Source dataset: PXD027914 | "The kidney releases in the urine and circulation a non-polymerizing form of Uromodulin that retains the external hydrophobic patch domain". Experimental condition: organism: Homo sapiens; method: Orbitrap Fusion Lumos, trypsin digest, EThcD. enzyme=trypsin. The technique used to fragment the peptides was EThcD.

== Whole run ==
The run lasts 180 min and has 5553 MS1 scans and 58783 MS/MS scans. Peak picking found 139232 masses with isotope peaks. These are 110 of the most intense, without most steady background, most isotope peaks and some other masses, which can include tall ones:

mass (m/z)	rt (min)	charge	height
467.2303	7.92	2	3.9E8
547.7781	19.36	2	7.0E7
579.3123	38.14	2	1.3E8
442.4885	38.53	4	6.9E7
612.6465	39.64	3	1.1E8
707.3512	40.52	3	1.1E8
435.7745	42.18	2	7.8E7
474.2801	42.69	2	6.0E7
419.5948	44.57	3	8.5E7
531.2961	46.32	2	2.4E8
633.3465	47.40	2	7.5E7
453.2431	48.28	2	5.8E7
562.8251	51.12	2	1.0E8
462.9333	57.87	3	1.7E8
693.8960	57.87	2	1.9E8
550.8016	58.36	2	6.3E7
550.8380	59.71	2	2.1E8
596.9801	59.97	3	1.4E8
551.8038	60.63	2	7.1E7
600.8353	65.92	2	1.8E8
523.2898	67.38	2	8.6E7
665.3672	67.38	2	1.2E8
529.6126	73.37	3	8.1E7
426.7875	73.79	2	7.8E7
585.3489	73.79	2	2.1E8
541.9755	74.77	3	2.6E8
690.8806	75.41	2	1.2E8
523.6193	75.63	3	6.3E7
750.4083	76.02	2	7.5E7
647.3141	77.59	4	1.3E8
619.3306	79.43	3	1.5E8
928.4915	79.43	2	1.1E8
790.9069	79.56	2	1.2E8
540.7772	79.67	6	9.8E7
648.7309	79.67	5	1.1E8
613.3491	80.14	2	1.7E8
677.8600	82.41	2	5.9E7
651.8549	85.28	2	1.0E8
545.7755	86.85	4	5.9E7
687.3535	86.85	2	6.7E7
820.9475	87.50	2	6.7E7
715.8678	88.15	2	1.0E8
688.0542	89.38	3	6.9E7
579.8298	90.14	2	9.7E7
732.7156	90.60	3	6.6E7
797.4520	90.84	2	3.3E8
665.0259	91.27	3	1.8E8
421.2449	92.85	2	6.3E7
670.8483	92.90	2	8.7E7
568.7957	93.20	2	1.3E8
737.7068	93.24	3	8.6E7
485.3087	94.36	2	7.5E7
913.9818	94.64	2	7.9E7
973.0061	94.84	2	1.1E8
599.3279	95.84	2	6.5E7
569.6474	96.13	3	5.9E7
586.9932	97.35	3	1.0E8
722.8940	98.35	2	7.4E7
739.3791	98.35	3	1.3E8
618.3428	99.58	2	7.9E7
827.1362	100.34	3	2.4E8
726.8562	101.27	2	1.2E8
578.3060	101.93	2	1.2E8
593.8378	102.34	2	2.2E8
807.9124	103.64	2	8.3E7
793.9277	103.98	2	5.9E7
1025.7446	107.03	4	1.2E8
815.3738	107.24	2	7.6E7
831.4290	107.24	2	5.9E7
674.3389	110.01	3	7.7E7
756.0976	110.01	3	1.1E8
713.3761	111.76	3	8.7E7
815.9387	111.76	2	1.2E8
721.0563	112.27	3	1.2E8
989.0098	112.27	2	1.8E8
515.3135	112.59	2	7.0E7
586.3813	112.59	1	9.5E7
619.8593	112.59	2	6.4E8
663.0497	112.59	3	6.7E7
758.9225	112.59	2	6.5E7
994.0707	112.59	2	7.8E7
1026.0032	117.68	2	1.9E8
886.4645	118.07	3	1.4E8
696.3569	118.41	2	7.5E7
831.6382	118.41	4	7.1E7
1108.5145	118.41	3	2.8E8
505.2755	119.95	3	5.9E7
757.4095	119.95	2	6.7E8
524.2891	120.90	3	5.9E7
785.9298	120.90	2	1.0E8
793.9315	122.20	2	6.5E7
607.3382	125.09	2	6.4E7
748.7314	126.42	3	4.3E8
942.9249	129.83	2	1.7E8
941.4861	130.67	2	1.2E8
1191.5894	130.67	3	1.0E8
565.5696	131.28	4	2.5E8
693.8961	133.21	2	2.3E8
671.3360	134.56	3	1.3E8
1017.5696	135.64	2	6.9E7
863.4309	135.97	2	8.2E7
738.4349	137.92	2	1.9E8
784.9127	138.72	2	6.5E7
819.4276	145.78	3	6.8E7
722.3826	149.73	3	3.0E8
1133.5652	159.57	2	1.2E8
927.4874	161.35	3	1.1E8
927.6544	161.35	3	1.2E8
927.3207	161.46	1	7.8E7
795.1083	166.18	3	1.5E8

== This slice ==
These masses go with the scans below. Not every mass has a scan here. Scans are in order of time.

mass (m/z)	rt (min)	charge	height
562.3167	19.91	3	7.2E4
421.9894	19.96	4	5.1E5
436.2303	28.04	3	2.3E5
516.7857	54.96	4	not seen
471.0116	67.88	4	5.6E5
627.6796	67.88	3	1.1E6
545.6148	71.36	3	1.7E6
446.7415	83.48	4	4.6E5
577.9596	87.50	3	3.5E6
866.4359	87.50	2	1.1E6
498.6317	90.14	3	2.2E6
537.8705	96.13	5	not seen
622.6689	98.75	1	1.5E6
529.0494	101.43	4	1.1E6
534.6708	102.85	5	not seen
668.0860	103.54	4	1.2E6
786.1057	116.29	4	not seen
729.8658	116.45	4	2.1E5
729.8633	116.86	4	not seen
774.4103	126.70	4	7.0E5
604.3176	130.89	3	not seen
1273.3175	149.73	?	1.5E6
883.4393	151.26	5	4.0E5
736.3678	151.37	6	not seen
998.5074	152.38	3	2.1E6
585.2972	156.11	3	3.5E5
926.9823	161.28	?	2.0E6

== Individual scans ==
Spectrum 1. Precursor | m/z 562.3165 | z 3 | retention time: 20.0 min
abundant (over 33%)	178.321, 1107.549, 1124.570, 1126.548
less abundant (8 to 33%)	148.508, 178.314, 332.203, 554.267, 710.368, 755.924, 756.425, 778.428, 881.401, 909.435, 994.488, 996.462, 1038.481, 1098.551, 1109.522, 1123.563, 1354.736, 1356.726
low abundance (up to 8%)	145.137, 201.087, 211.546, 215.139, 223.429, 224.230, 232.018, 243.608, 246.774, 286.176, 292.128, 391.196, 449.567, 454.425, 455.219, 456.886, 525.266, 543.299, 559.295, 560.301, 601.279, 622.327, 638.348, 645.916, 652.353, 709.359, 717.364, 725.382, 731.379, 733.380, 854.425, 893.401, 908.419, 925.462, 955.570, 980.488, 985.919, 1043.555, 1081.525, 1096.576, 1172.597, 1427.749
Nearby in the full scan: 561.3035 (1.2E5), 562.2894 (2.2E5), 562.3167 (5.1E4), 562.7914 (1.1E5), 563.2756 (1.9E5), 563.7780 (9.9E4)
Sequences that fit:
1. TGRNPSTGAAIEIAAKK, probability 0.90
Interpreted peaks: z10 955.570; z14 1354.736; z15 2+ 755.924; c3 332.203; c5 543.299; c7 731.379; c11 1043.555; c12 1172.597; c14 1356.726; c15 1427.749; c16 2+ 778.428; z15 2+ isotope 756.425
Looks chimeric with: AEAESLYQSK, 2+, precursor 563.28. Ions: b2 201.087; y4 525.266; b6 601.279; y5 638.348; y6 725.382; y7 854.425; y8 925.462

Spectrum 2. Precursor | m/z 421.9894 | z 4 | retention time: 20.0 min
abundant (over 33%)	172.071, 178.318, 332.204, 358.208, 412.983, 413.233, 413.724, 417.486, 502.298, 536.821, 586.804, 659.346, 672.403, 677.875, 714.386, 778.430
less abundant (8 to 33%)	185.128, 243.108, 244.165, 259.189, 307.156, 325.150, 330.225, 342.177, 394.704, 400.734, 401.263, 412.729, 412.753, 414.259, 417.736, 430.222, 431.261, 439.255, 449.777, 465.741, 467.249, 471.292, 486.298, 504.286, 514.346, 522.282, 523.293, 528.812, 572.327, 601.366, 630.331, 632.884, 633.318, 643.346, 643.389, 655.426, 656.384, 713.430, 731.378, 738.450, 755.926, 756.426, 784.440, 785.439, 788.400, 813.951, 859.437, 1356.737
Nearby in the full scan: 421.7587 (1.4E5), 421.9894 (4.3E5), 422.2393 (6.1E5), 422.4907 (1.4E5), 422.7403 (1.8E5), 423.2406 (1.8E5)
The same neutral mass as scan 1, in a different charge state and at about the same time. Recurring here: scan 1's c3, c7, c16 2+ and z15 2+.
Sequences that fit:
1. TGRNPSTGAAIEIAAKK, probability 0.99
Interpreted peaks: y10 2+ 486.298; y11 2+ 536.821; z2 259.189; z3 330.225; z4 401.263; z5 514.346; z6 643.389; z8 2+ 414.259; z9 2+ 449.777; z11 2+ 528.812; z12 2+ 572.327; z14 2+ 677.875; z15 2+ 755.926; z15 3+ 504.286; z16 2+ 784.440; z16 3+ 523.293; b6 2+ 307.156; c3 332.204; c6 630.331; c7 731.378; c8 788.400; c8 2+ 394.704; c9 859.437; c9 2+ 430.222; c10 2+ 465.741; c11 2+ 522.282; c12 2+ 586.804; c13 2+ 643.346; c15 2+ 714.386; c16 2+ 778.430; precursor-H2O 4+ 417.486; precursor-NH3 4+ 417.736; AI internal 185.128; z15 2+ isotope 756.426

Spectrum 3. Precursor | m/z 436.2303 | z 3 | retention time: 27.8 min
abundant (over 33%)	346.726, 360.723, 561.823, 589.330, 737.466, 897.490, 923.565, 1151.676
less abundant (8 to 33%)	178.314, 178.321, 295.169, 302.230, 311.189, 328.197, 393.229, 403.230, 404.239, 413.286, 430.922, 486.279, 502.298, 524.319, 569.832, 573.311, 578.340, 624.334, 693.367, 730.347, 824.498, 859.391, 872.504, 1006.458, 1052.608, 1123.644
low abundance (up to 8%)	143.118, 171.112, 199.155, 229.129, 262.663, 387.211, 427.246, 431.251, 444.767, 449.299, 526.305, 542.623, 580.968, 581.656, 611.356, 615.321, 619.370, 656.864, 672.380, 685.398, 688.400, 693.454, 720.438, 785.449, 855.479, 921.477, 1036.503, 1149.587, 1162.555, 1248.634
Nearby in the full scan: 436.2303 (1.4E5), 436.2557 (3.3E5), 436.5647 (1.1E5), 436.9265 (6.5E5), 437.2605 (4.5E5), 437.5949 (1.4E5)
Sequences that fit:
1. KRFEDEVDLR, probability 0.90
Interpreted peaks: y3 403.230; y4 502.298; z3 387.211; z4 486.279; z5 615.321; z6 730.347; z7 859.391; z8 1006.458; z9 1162.555; c2 302.230; c3 449.299; c4 578.340; c5 693.367; c7 921.477; c8 1036.503; c9 1149.587
Looks chimeric with: AVKPQPVSVEVR, 3+, precursor 436.93. Ions: b2 171.112; b5 524.319; y5 589.330; y6 688.400; b7 720.438; y7 785.449

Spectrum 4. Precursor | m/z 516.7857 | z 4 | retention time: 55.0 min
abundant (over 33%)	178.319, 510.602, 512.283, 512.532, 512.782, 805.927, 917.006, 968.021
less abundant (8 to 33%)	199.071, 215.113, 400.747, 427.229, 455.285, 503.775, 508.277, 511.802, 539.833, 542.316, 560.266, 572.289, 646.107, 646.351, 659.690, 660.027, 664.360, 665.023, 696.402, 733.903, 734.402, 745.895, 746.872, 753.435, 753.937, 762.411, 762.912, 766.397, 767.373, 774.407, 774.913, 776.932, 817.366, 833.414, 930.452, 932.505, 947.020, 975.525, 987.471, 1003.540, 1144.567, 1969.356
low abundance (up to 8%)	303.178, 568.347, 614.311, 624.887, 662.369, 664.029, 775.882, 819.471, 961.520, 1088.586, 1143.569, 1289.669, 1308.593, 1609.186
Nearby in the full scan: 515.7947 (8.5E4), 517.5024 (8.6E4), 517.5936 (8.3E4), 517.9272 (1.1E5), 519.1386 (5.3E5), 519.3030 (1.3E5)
Sequences that fit:
1. QSTPEQELGRLPLGSRPAK, probability 0.99
Interpreted peaks: z4 455.285; z5 542.316; z10 2+ 539.833; z11 2+ 568.347; z12 2+ 624.887; z14 2+ 753.435; z17 2+ 917.006; c5 560.266; c7 817.366; c8 930.452; c9 987.471; c10 1143.569; c10 2+ 572.289; c13 2+ 733.903; c14 2+ 762.411; c15 2+ 805.927; c17 2+ 932.505; c18 2+ 968.021; b2-NH3 199.071; precursor-H2O 4+ 512.283; precursor-NH3 4+ 512.532; precursor-NH3 4+ isotope 512.782; c13 2+ isotope 734.402; z14 2+ isotope 753.937; c14 2+ isotope 762.912; c10 isotope 1144.567

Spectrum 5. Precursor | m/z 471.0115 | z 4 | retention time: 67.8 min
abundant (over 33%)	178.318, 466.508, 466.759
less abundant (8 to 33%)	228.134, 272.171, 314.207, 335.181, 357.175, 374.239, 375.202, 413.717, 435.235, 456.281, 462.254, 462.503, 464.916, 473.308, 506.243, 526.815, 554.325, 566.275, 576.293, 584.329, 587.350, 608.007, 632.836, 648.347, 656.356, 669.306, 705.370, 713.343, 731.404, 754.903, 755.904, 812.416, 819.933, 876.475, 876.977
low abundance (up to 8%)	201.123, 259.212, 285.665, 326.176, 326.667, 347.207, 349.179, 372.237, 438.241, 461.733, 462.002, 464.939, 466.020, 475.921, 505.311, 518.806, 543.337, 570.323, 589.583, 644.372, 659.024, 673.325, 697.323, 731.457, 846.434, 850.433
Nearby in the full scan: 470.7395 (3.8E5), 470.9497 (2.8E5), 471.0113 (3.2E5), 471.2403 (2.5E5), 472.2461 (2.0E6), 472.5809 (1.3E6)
Sequences that fit:
1. KIDVNGSDAHPLFVQLK, probability 0.99
Interpreted peaks: y9 2+ 526.815; y10 2+ 584.329; y12 2+ 656.356; y13 3+ 475.921; z3 372.237; z6 731.457; z9 2+ 518.806; z12 2+ 648.347; z13 2+ 705.370; z14 2+ 754.903; z15 2+ 812.416; b4 456.281; b5 570.323; b5 2+ 285.665; c2 259.212; c3 374.239; c4 473.308; c5 587.350; c6 644.372; c7 731.404; c8 846.434; c11 2+ 576.293; c12 2+ 632.836; c14 2+ 755.904; c15 2+ 819.933; c16 2+ 876.475; b7-NH3 2+ 349.179; precursor-H2O 4+ 466.508; precursor-NH3 4+ 466.759; c16 2+ isotope 876.977
Looks chimeric with: GGLFMYPR, 2+, precursor 470.74. Ions: b3 228.134; y2 272.171; b4 375.202; y3 435.235; b5 506.243; y4 566.275; b6 669.306; y5 713.343

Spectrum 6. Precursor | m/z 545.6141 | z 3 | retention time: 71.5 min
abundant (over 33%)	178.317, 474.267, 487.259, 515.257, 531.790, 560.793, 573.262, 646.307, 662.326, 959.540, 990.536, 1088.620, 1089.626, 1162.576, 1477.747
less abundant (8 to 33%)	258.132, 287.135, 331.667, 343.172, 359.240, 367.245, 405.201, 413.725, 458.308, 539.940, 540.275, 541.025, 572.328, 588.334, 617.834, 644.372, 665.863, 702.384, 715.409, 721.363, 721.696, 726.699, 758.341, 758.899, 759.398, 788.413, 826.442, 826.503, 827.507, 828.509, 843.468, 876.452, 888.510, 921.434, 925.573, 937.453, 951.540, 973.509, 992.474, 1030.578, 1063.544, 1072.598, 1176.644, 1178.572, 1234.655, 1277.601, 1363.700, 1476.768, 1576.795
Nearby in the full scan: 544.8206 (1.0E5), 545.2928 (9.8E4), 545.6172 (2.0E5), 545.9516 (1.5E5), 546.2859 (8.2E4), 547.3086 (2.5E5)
Sequences that fit:
1. KVNDAVAQFFPENR, probability 0.99
Interpreted peaks: y4 515.257; y4 2+ 258.132; y5 662.326; y5 2+ 331.667; y6 2+ 405.201; y7 937.453; z5 646.307; z7 921.434; z8 992.474; z10 1162.576; z11 1277.601; b8 826.442; b8 2+ 413.725; b9 973.509; b9 2+ 487.259; b10 2+ 560.793; c3 359.240; c4 474.267; c6 644.372; c7 715.409; c8 843.468; c9 990.536; c11 1234.655; c11 2+ 617.834; c12 1363.700; c13 1477.747; precursor-NH3 3+ 539.940; precursor-NH3 3+ isotope 540.275

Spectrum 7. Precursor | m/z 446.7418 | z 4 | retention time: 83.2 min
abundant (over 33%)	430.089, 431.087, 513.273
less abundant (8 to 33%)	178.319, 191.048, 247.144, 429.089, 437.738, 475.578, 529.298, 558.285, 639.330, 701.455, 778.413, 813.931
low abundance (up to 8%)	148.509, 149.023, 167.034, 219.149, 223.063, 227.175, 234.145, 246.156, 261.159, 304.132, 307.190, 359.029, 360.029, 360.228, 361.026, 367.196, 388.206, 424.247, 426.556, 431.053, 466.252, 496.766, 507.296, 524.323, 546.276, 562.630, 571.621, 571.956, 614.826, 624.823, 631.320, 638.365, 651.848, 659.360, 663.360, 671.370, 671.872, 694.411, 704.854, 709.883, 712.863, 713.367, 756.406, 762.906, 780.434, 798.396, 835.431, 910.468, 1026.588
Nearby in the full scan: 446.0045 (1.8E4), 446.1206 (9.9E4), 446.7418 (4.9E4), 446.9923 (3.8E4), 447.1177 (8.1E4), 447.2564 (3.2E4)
Sequences that fit:
1. VFVFGGC(cam)AVHLLTHAR, probability 0.40
Interpreted peaks: y2 246.156; y7 2+ 424.247; y14 3+ 513.273; z3 367.196; z6 694.411; b2 247.144; c10 2+ 546.276; c12 2+ 659.360; c13 2+ 709.883; c14 2+ 778.413; c15 2+ 813.931; y4-H2O 466.252; a2 219.149

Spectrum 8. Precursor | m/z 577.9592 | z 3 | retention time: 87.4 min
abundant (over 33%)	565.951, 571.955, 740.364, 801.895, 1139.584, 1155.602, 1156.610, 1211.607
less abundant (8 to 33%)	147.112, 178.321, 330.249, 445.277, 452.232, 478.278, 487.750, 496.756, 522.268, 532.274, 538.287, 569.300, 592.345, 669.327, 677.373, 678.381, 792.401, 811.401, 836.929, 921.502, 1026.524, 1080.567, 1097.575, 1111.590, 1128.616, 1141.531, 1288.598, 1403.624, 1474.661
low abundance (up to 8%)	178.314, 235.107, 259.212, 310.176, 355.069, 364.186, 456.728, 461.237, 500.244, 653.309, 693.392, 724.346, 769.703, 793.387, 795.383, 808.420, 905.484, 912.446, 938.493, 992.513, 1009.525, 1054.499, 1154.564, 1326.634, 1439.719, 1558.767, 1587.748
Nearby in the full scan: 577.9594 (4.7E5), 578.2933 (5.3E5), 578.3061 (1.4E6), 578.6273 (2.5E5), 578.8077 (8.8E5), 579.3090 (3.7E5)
Sequences that fit:
1. KLADFSASTAAMDLYK, probability 0.99
Interpreted peaks: y1 147.112; y2 310.176; y4 538.287; y5 669.327; y6 740.364; y7 811.401; y8 912.446; y8 2+ 456.728; y9 2+ 500.244; z4 522.268; z5 653.309; z6 724.346; z7 795.383; z10 1054.499; z11 1141.531; z12 1288.598; z13 1403.624; z14 1474.661; z15 1587.748; b9 2+ 461.237; b10 992.513; b10 2+ 496.756; b11 2+ 532.274; b15 2+ 793.387; c2 259.212; c3 330.249; c4 445.277; c5 592.345; c9 938.493; c10 1009.525; c11 1080.567; c12 1211.607; c13 1326.634; c14 1439.719; c15 2+ 801.895; b9-H2O 2+ 452.232; b10-H2O 2+ 487.750; precursor-H2O 3+ 571.955; FS internal 235.107

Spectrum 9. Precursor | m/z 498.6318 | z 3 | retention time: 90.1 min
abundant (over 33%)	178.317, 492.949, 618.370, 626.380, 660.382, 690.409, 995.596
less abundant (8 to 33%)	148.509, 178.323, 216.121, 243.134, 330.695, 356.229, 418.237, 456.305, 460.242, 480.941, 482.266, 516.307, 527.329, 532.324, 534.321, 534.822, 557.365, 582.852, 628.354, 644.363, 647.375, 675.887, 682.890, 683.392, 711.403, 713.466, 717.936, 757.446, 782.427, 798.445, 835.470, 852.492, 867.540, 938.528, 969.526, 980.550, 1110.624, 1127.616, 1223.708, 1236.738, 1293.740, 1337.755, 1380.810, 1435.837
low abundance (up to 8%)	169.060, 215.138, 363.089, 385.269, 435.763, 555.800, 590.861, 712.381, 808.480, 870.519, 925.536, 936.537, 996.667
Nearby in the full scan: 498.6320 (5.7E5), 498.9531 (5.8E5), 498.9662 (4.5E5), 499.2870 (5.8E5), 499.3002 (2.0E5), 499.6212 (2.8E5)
Sequences that fit:
1. IEALIRGPQDIRL, probability 0.99
Interpreted peaks: y7 798.445; y9 2+ 534.321; y10 2+ 590.861; y11 2+ 626.380; z3 385.269; z5 628.354; z7 782.427; z8 938.528; z10 2+ 582.852; z11 2+ 618.370; z12 2+ 682.890; b2 243.134; c5 557.365; c6 713.466; c8 867.540; c9 995.596; c10 1110.624; c11 1223.708; c12 2+ 690.409; y8-H2O 936.537; z11+H 1236.738; a2 215.138; y9 2+ isotope 534.822; z12 2+ isotope 683.392

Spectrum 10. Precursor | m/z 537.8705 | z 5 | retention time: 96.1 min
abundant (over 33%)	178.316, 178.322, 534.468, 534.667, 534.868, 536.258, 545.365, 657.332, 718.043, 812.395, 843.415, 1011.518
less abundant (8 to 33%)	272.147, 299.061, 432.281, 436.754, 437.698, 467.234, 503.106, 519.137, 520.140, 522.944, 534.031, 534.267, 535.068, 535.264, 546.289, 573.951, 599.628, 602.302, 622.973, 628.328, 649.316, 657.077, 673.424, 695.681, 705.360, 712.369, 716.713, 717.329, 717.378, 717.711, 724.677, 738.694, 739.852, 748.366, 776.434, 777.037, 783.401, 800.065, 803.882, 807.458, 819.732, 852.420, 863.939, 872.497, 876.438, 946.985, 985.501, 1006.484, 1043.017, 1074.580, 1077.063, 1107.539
Sequences that fit:
1. NGTLIM(ox)IDDDRILEHLSDEDKAR, probability 0.99
Interpreted peaks: y8 2+ 467.234; z5 602.302; z6 717.329; z12 2+ 705.360; z22 3+ 852.420; c7 776.434; c9 1006.484; c16 3+ 628.328; c17 2+ 985.501; c17 3+ 657.332; c18 2+ 1043.017; c18 3+ 695.681; c19 2+ 1107.539; c19 3+ 738.694; c20 3+ 777.037; c21 3+ 819.732; c22 3+ 843.415; precursor-H2O 5+ 534.267; precursor-NH3 5+ 534.468; precursor-NH3 5+ isotope 534.667; precursor-NH3 5+ 2nd isotope 534.868; precursor-NH3 5+ 3rd isotope 535.068

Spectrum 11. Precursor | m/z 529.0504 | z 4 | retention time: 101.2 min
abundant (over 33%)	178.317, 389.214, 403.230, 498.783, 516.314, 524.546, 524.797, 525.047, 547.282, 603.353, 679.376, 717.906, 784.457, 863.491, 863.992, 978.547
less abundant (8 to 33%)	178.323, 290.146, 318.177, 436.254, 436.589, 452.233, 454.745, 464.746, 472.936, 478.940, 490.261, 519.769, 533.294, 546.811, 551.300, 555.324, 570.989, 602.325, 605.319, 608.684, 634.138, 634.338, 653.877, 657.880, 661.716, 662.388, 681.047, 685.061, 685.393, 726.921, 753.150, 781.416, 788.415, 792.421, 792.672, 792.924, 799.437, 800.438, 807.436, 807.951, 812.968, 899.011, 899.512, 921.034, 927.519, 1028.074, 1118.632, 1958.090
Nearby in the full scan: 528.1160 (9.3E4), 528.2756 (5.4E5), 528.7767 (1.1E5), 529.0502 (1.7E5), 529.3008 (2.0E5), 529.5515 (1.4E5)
Sequences that fit:
1. DKGATGRPVPLLTQYLLDR, probability 0.99
Interpreted peaks: y2 290.146; y3 403.230; y4 516.314; y5 679.376; y6 807.436; y7 2+ 454.745; z9 1118.632; z11 2+ 657.880; z13 2+ 784.457; z14 2+ 812.968; z15 2+ 863.491; z16 2+ 899.011; z17 2+ 927.519; b11 2+ 546.811; b12 2+ 603.353; b13 2+ 653.877; b13 3+ 436.254; b14 2+ 717.906; b14 3+ 478.940; b15 2+ 799.437; b15 3+ 533.294; b16 3+ 570.989; b17 3+ 608.684; c3 318.177; c4 389.214; c5 490.261; c6 547.282; c8 800.438; c9 899.512; c10 2+ 498.783; c11 2+ 555.324; c13 2+ 662.388; c15 2+ 807.951; c17 2+ 921.034; c18 2+ 978.547; z6+H 792.421; precursor-H2O 4+ 524.546; precursor-NH3 4+ 524.797; b13 3+ isotope 436.589; precursor-NH3 4+ isotope 525.047; z15 2+ isotope 863.992

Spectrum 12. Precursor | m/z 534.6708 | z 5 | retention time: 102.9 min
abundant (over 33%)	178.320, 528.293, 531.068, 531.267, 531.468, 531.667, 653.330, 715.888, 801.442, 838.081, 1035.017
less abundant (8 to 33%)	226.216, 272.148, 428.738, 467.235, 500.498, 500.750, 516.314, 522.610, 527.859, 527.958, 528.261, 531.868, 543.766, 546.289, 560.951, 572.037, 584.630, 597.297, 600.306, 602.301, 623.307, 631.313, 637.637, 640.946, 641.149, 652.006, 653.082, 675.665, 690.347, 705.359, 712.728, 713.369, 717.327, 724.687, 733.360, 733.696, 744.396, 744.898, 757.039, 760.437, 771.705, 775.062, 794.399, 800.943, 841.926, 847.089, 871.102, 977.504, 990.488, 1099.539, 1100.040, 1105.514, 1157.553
Relative to scan 10, this peptide measures about 16.00 Da lighter. The peaks in common include that scan's y8 2+, z5, z6 and z12 2+. Moved by the same mass, divided by the ion's charge: that scan's c7 to 760.437, c9 to 990.488, c17 2+ to 977.504, c17 3+ to 652.006, c18 2+ to 1035.017.
Sequences that fit:
1. NGTLIMIDDDRILEHLSDEDKAR, probability 0.99
Interpreted peaks: y8 2+ 467.235; y12 2+ 713.369; z5 602.301; z6 717.327; z12 2+ 705.359; z13 3+ 522.610; z14 3+ 560.951; z16 3+ 637.637; z20 3+ 794.399; z22 3+ 847.089; c5 516.314; c7 760.437; c9 990.488; c10 1105.514; c11 2+ 631.313; c13 2+ 744.396; c17 2+ 977.504; c17 3+ 652.006; c18 2+ 1035.017; c18 3+ 690.347; c19 2+ 1099.539; c20 3+ 771.705; c22 3+ 838.081; y5-H2O 600.306; precursor-H2O 5+ 531.068; precursor-NH3 5+ 531.267; precursor-NH3 5+ isotope 531.468; precursor-NH3 5+ 2nd isotope 531.667; precursor-NH3 5+ 3rd isotope 531.868; c13 2+ isotope 744.898; c19 2+ isotope 1100.040

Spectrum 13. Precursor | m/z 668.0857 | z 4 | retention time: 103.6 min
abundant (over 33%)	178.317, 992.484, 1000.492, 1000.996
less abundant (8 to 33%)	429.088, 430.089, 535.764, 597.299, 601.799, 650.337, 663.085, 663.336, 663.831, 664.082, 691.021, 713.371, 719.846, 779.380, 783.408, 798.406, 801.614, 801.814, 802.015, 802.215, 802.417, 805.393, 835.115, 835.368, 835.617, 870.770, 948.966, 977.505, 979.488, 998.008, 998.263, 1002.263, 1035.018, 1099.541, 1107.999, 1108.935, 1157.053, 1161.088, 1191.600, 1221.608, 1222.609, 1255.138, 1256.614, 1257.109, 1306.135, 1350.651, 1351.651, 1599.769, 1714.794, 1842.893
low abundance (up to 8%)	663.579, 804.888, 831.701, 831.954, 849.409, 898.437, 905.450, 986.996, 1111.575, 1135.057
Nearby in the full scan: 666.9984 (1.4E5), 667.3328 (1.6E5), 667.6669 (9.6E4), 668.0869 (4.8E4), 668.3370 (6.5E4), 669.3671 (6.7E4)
Same neutral mass as scan 12, at another charge. Shared peaks include that scan's c17 2+, c18 2+, c19 2+ and y12 2+.
Sequences that fit:
1. NGTLIMIDDDRILEHLSDEDKAR, probability 0.90
Interpreted peaks: y9 2+ 535.764; y12 2+ 713.371; z13 2+ 783.408; z15 2+ 898.437; c17 2+ 977.505; c18 2+ 1035.018; c19 2+ 1099.541; c20 2+ 1157.053; c22 2+ 1256.614; precursor-H2O 4+ 663.579; precursor-NH3 4+ 663.831; precursor-NH3 4+ isotope 664.082; c22 2+ isotope 1257.109

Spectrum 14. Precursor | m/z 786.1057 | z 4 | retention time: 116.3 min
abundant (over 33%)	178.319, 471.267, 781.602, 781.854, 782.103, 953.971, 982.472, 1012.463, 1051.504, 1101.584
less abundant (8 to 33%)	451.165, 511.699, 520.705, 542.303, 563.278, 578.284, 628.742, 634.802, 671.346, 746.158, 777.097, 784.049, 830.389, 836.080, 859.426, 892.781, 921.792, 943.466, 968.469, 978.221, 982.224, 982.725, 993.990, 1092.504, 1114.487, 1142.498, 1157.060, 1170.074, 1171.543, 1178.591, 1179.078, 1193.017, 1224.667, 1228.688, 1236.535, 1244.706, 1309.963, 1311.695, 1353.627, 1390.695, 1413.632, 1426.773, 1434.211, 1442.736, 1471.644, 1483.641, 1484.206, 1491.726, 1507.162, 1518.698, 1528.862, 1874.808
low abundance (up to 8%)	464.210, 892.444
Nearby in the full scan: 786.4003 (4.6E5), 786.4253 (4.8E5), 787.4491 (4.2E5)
Sequences that fit:
1. C(cam)MQMAMSTVDTPIDYLNTHGTSTPVGDAK, probability 0.35
2. C(cam)MQMAM(ox)ATVDTPIDYLNTHGTSTPVGDAK, probability 0.30
3. C(cam)MQM(ox)AMATVDTPIDYLNTHGTSTPVGDAK, probability 0.20
Interpreted peaks (top candidate): y18 2+ 943.466; y19 2+ 993.990; y20 2+ 1051.504; z7 671.346; z9 859.426; z13 2+ 634.802; z16 2+ 830.389; z26 2+ 1353.627; c13 1483.641; c16 1874.808; c20 2+ 1142.498; c21 2+ 1193.017; c22 2+ 1236.535; c26 2+ 1413.632; precursor-H2O 4+ 781.602; precursor-NH3 4+ 781.854; precursor-NH3 4+ isotope 782.103

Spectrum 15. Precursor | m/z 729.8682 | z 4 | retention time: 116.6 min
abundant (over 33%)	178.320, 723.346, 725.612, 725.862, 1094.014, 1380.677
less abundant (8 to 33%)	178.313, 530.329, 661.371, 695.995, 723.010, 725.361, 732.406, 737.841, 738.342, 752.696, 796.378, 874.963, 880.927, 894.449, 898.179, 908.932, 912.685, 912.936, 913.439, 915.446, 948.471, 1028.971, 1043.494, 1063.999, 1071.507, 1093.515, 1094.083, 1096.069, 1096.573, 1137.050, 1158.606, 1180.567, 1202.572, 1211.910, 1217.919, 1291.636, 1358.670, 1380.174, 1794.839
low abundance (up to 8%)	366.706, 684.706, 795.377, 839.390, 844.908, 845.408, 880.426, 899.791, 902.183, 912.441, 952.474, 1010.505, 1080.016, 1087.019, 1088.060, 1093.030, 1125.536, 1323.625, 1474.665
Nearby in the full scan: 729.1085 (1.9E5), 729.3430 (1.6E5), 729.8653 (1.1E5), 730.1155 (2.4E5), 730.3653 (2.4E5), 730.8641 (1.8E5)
Sequences that fit:
1. GYVYIHPYDDPHTIAGQGTVAMEILR, probability 0.99
Interpreted peaks: y4 530.329; y5 661.371; y6 732.406; y6 2+ 366.706; z11 1158.606; z25 3+ 948.471; b19 2+ 1043.494; b19 3+ 695.995; b20 2+ 1093.030; b21 3+ 752.696; b22 3+ 796.378; b23 3+ 839.390; c8 1010.505; c9 1125.536; c12 1474.665; c12 2+ 737.841; c14 2+ 844.908; c15 2+ 880.426; c16 2+ 908.932; c21 2+ 1137.050; c22 2+ 1202.572; c24 2+ 1323.625; c25 2+ 1380.174; precursor-H2O 4+ 725.361; precursor-NH3 4+ 725.612; precursor-NH3 4+ isotope 725.862; c12 2+ isotope 738.342; c14 2+ isotope 845.408; c15 2+ isotope 880.927; c25 2+ isotope 1380.677

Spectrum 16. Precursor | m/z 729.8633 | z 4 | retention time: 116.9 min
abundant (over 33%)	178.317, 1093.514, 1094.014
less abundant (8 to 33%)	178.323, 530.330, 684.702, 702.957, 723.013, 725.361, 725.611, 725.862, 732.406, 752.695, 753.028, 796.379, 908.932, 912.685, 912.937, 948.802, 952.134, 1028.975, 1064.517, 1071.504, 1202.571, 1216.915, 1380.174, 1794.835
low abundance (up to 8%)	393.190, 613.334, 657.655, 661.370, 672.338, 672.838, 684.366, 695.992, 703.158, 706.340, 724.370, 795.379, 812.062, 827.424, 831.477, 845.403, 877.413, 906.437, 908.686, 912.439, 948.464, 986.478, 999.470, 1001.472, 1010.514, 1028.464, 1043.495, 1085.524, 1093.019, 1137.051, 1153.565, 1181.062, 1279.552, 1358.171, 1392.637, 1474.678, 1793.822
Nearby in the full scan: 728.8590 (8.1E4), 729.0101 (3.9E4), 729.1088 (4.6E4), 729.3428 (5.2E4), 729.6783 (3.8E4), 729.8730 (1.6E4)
Same precursor as scan 15 and at about the same time. Recurring here: scan 15's c16 2+, c21 2+, c22 2+, c25 2+, y4, y5, y6 and z25 3+.
Sequences that fit:
1. GYVYIHPYDDPHTIAGQGTVAMEILR, probability 0.90
Interpreted peaks: y4 530.330; y5 661.370; y6 732.406; y7 831.477; z25 3+ 948.464; b19 2+ 1043.495; b19 3+ 695.992; b20 2+ 1093.019; b21 3+ 752.695; b22 3+ 796.379; c5 613.334; c8 1010.514; c12 1474.678; c16 2+ 908.932; c18 2+ 1001.472; c21 2+ 1137.051; c22 2+ 1202.571; c25 2+ 1380.174; precursor-H2O 4+ 725.361; precursor-NH3 4+ 725.611; precursor-NH3 4+ isotope 725.862; b21 3+ isotope 753.028; z25 3+ isotope 948.802

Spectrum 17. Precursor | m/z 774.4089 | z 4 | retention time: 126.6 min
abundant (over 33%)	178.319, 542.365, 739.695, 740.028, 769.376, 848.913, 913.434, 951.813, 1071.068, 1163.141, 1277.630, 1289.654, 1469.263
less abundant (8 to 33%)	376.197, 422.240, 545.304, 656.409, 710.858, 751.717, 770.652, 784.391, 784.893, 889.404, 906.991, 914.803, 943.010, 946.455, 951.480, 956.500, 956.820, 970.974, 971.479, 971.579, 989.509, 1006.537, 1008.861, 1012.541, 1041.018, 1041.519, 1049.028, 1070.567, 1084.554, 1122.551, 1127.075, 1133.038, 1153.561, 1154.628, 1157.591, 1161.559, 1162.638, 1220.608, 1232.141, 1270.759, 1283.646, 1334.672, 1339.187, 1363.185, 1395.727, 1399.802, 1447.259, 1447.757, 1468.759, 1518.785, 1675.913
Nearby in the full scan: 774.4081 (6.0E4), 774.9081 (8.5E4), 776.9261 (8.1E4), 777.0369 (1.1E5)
Sequences that fit:
1. LLQGLNVPYRVEEFHAAGQEPPDVLFR, probability 0.99
Interpreted peaks: y7 2+ 422.240; y10 1157.591; y17 2+ 970.974; y18 2+ 1049.028; y25 3+ 956.820; z8 956.500; z9 1084.554; z12 1283.646; z13 2+ 710.858; z14 2+ 784.391; z15 2+ 848.913; z16 2+ 913.434; z18 2+ 1041.018; z19 2+ 1122.551; z21 2+ 1220.608; z22 2+ 1277.630; z25 3+ 951.480; c5 542.365; c6 656.409; c11 1270.759; c12 1399.802; c14 1675.913; c15 2+ 906.991; c18 2+ 1006.537; c19 2+ 1070.567; c22 2+ 1232.141; c23 2+ 1289.654; c24 2+ 1339.187; c25 2+ 1395.727; c26 2+ 1469.263; b18-NH3 2+ 989.509; z14 2+ isotope 784.893; z25 3+ isotope 951.813; y17 2+ isotope 971.479; z18 2+ isotope 1041.519; c19 2+ isotope 1071.068

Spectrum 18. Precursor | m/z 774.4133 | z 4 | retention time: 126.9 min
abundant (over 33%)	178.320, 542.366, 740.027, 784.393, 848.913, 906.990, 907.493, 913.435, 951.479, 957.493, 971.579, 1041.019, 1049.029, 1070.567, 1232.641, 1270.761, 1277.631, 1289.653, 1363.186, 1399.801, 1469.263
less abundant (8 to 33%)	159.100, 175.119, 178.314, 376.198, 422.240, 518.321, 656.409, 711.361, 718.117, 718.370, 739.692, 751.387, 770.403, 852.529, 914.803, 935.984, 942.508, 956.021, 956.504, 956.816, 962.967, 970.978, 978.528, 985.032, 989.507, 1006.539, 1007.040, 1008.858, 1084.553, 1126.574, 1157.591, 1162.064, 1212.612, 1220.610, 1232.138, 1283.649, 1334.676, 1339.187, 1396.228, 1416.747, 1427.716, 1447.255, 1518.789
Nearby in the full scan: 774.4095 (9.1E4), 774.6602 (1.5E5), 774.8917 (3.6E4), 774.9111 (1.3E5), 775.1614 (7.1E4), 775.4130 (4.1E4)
The same precursor as scan 17 and at about the same time. Shared peaks include scan 17's z12, z14 2+, z15 2+, z16 2+, z18 2+, z21 2+, z22 2+ and z25 3+.
Sequences that fit:
1. LLQGLNVPYRVEEFHAAGQEPPDVLFR, probability 0.90
Interpreted peaks: y1 175.119; y7 2+ 422.240; y10 1157.591; y17 2+ 970.978; y18 2+ 1049.029; y25 3+ 956.816; z1 159.100; z4 518.321; z8 956.504; z9 1084.553; z11 1212.612; z12 1283.649; z14 2+ 784.393; z15 2+ 848.913; z16 2+ 913.435; z17 2+ 962.967; z18 2+ 1041.019; z21 2+ 1220.610; z22 2+ 1277.631; z25 3+ 951.479; b20 2+ 1126.574; b20 3+ 751.387; c5 542.366; c6 656.409; c8 852.529; c11 1270.761; c12 1399.801; c15 2+ 906.990; c16 2+ 942.508; c18 2+ 1006.539; c19 2+ 1070.567; c22 2+ 1232.138; c23 2+ 1289.653; c24 2+ 1339.187; c26 2+ 1469.263; b18-NH3 2+ 989.507; c15 2+ isotope 907.493; c18 2+ isotope 1007.040; c22 2+ isotope 1232.641

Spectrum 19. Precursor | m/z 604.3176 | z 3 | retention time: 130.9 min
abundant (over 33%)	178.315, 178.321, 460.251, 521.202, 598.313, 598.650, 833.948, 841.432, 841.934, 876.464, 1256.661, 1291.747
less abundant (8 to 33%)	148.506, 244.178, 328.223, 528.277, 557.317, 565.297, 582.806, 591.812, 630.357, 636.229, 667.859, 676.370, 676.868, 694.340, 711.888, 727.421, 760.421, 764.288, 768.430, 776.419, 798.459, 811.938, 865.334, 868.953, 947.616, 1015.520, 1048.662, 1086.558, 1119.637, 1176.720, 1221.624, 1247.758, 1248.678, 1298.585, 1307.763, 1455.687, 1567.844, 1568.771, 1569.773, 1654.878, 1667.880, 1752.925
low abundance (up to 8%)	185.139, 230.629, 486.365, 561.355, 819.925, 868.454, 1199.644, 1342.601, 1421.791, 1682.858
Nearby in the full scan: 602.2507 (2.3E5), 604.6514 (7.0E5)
Sequences that fit:
1. QDMEDAGTNLIHIILK, probability 0.99
Interpreted peaks: y4 486.365; y10 2+ 561.355; y12 1307.763; y14 1567.844; y15 2+ 841.934; z2 244.178; z8 947.616; z9 1048.662; z11 1176.720; z12 1291.747; z14 2+ 776.419; c4 521.202; c5 636.229; c7 764.288; c8 865.334; c12 1342.601; c13 1455.687; c14 1568.771; c15 2+ 841.432; z13+H 1421.791; precursor-H2O 3+ 598.313; precursor-H2O 3+ isotope 598.650; c14 isotope 1569.773

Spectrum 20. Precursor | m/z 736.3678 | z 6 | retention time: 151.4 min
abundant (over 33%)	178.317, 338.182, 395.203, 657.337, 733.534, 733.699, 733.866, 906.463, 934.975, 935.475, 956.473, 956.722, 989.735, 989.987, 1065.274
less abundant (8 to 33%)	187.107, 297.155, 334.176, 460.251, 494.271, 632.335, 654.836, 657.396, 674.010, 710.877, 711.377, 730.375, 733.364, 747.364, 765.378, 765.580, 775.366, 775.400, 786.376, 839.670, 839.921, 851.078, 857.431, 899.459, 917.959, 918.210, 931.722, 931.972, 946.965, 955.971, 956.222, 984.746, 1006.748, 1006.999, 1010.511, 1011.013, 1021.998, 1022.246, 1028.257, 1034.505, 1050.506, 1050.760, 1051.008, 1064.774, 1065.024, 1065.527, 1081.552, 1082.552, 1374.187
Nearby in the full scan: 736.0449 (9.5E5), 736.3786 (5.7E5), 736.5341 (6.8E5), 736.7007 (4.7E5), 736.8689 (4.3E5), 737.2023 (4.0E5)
Sequences that fit: unassigned
Some peaks fit a peptide that may have been co-isolated: SVFPIISYSGNAALEYVGYR, 3+, precursor 736.05. Ions: b2 187.107; b3 334.176; y2 338.182; y3 395.203; y4 494.271; y5 657.337; b6 657.396; y6 786.376; y7 899.459

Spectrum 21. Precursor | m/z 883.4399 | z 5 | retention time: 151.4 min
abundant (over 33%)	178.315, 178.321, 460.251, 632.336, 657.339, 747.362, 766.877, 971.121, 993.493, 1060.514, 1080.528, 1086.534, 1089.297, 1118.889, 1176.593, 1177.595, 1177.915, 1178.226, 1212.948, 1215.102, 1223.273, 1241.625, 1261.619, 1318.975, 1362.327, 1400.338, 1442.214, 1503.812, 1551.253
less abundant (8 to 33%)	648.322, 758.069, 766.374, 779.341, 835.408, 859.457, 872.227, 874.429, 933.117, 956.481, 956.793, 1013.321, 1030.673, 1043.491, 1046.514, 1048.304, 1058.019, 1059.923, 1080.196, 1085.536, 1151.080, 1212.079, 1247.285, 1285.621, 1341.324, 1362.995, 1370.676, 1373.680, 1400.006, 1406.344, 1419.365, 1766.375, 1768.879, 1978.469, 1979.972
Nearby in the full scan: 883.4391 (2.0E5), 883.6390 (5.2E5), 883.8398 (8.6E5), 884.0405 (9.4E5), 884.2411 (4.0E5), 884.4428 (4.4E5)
Sequences that fit:
1. AKNETADKPFGTLIDVYQSGFEFIGHSMRPAPLSDPSSFR, probability 0.90
Interpreted peaks: y29 3+ 1085.536; z7 779.341; z10 1060.514; z12 2+ 657.339; z14 2+ 766.374; z18 2+ 993.493; z19 2+ 1058.019; z26 3+ 971.121; z28 3+ 1046.514; z29 3+ 1080.196; z33 3+ 1223.273; z34 3+ 1261.619; z36 3+ 1318.975; z38 3+ 1400.006; c4 460.251; c6 632.336; c7 747.362; c11 1176.593; c14 1503.812; c16 2+ 859.457; c22 2+ 1215.102; c26 2+ 1442.214; c28 2+ 1551.253; c29 3+ 1086.534; c30 3+ 1118.889; c34 3+ 1241.625; c37 3+ 1341.324; c39 3+ 1419.365; z14 2+ isotope 766.877; z29 3+ isotope 1080.528; c11 isotope 1177.595; z38 3+ isotope 1400.338

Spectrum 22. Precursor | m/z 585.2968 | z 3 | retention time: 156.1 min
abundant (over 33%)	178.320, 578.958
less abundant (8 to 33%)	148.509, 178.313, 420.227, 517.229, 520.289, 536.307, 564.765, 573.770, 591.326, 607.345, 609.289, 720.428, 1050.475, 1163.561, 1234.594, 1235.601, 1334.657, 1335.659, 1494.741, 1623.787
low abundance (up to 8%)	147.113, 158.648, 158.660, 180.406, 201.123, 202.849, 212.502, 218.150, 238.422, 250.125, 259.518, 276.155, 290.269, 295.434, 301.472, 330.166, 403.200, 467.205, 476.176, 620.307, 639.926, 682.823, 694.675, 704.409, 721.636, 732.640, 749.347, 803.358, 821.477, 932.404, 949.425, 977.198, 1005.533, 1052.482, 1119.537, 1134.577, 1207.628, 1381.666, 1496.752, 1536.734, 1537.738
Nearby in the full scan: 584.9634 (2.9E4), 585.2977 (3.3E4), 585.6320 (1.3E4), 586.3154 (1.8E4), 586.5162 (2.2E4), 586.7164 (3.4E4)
Sequences that fit:
1. ISMAEAEAETIAFLEK isolated at M+1, probability 0.90
Interpreted peaks: y1 147.113; y2 276.155; y4 536.307; y5 607.345; y6 720.428; y7 821.477; z4 520.289; z5 591.326; z6 704.409; z9 1005.533; z10 1134.577; z12 1334.657; z14 1536.734; b2 201.123; b4 403.200; b8 803.358; b9 932.404; c2 218.150; c4 420.227; c6 620.307; c7 749.347; c9 949.425; c10 1050.475; c11 1163.561; c12 1234.594; c13 1381.666; c14 1494.741; c15 1623.787; z12+H 1335.659; z14+H 1537.738; precursor-H2O 3+ 578.958; c12 isotope 1235.601

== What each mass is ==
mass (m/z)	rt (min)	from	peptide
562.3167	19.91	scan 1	TGRNPSTGAAIEIAAKK
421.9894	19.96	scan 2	TGRNPSTGAAIEIAAKK
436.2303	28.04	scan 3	KRFEDEVDLR
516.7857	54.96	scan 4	QSTPEQELGRLPLGSRPAK
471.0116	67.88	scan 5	KIDVNGSDAHPLFVQLK
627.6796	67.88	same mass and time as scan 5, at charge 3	KIDVNGSDAHPLFVQLK
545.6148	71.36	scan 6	KVNDAVAQFFPENR
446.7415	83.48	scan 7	VFVFGGC(cam)AVHLLTHAR (only a guess)
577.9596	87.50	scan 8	KLADFSASTAAMDLYK
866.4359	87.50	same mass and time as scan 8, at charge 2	KLADFSASTAAMDLYK
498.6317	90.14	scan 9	IEALIRGPQDIRL
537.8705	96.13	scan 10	NGTLIM(ox)IDDDRILEHLSDEDKAR
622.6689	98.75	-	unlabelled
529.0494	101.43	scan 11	DKGATGRPVPLLTQYLLDR
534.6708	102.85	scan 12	NGTLIMIDDDRILEHLSDEDKAR
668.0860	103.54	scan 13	NGTLIMIDDDRILEHLSDEDKAR
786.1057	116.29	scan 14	C(cam)MQMAMSTVDTPIDYLNTHGTSTPVGDAK (only a guess)
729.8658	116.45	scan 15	GYVYIHPYDDPHTIAGQGTVAMEILR
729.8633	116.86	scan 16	GYVYIHPYDDPHTIAGQGTVAMEILR
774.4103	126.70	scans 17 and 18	LLQGLNVPYRVEEFHAAGQEPPDVLFR
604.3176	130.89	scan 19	QDMEDAGTNLIHIILK
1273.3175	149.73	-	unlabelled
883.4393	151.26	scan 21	AKNETADKPFGTLIDVYQSGFEFIGHSMRPAPLSDPSSFR
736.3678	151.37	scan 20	unlabelled
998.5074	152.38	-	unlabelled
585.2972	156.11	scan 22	ISMAEAEAETIAFLEK isolated at M+1
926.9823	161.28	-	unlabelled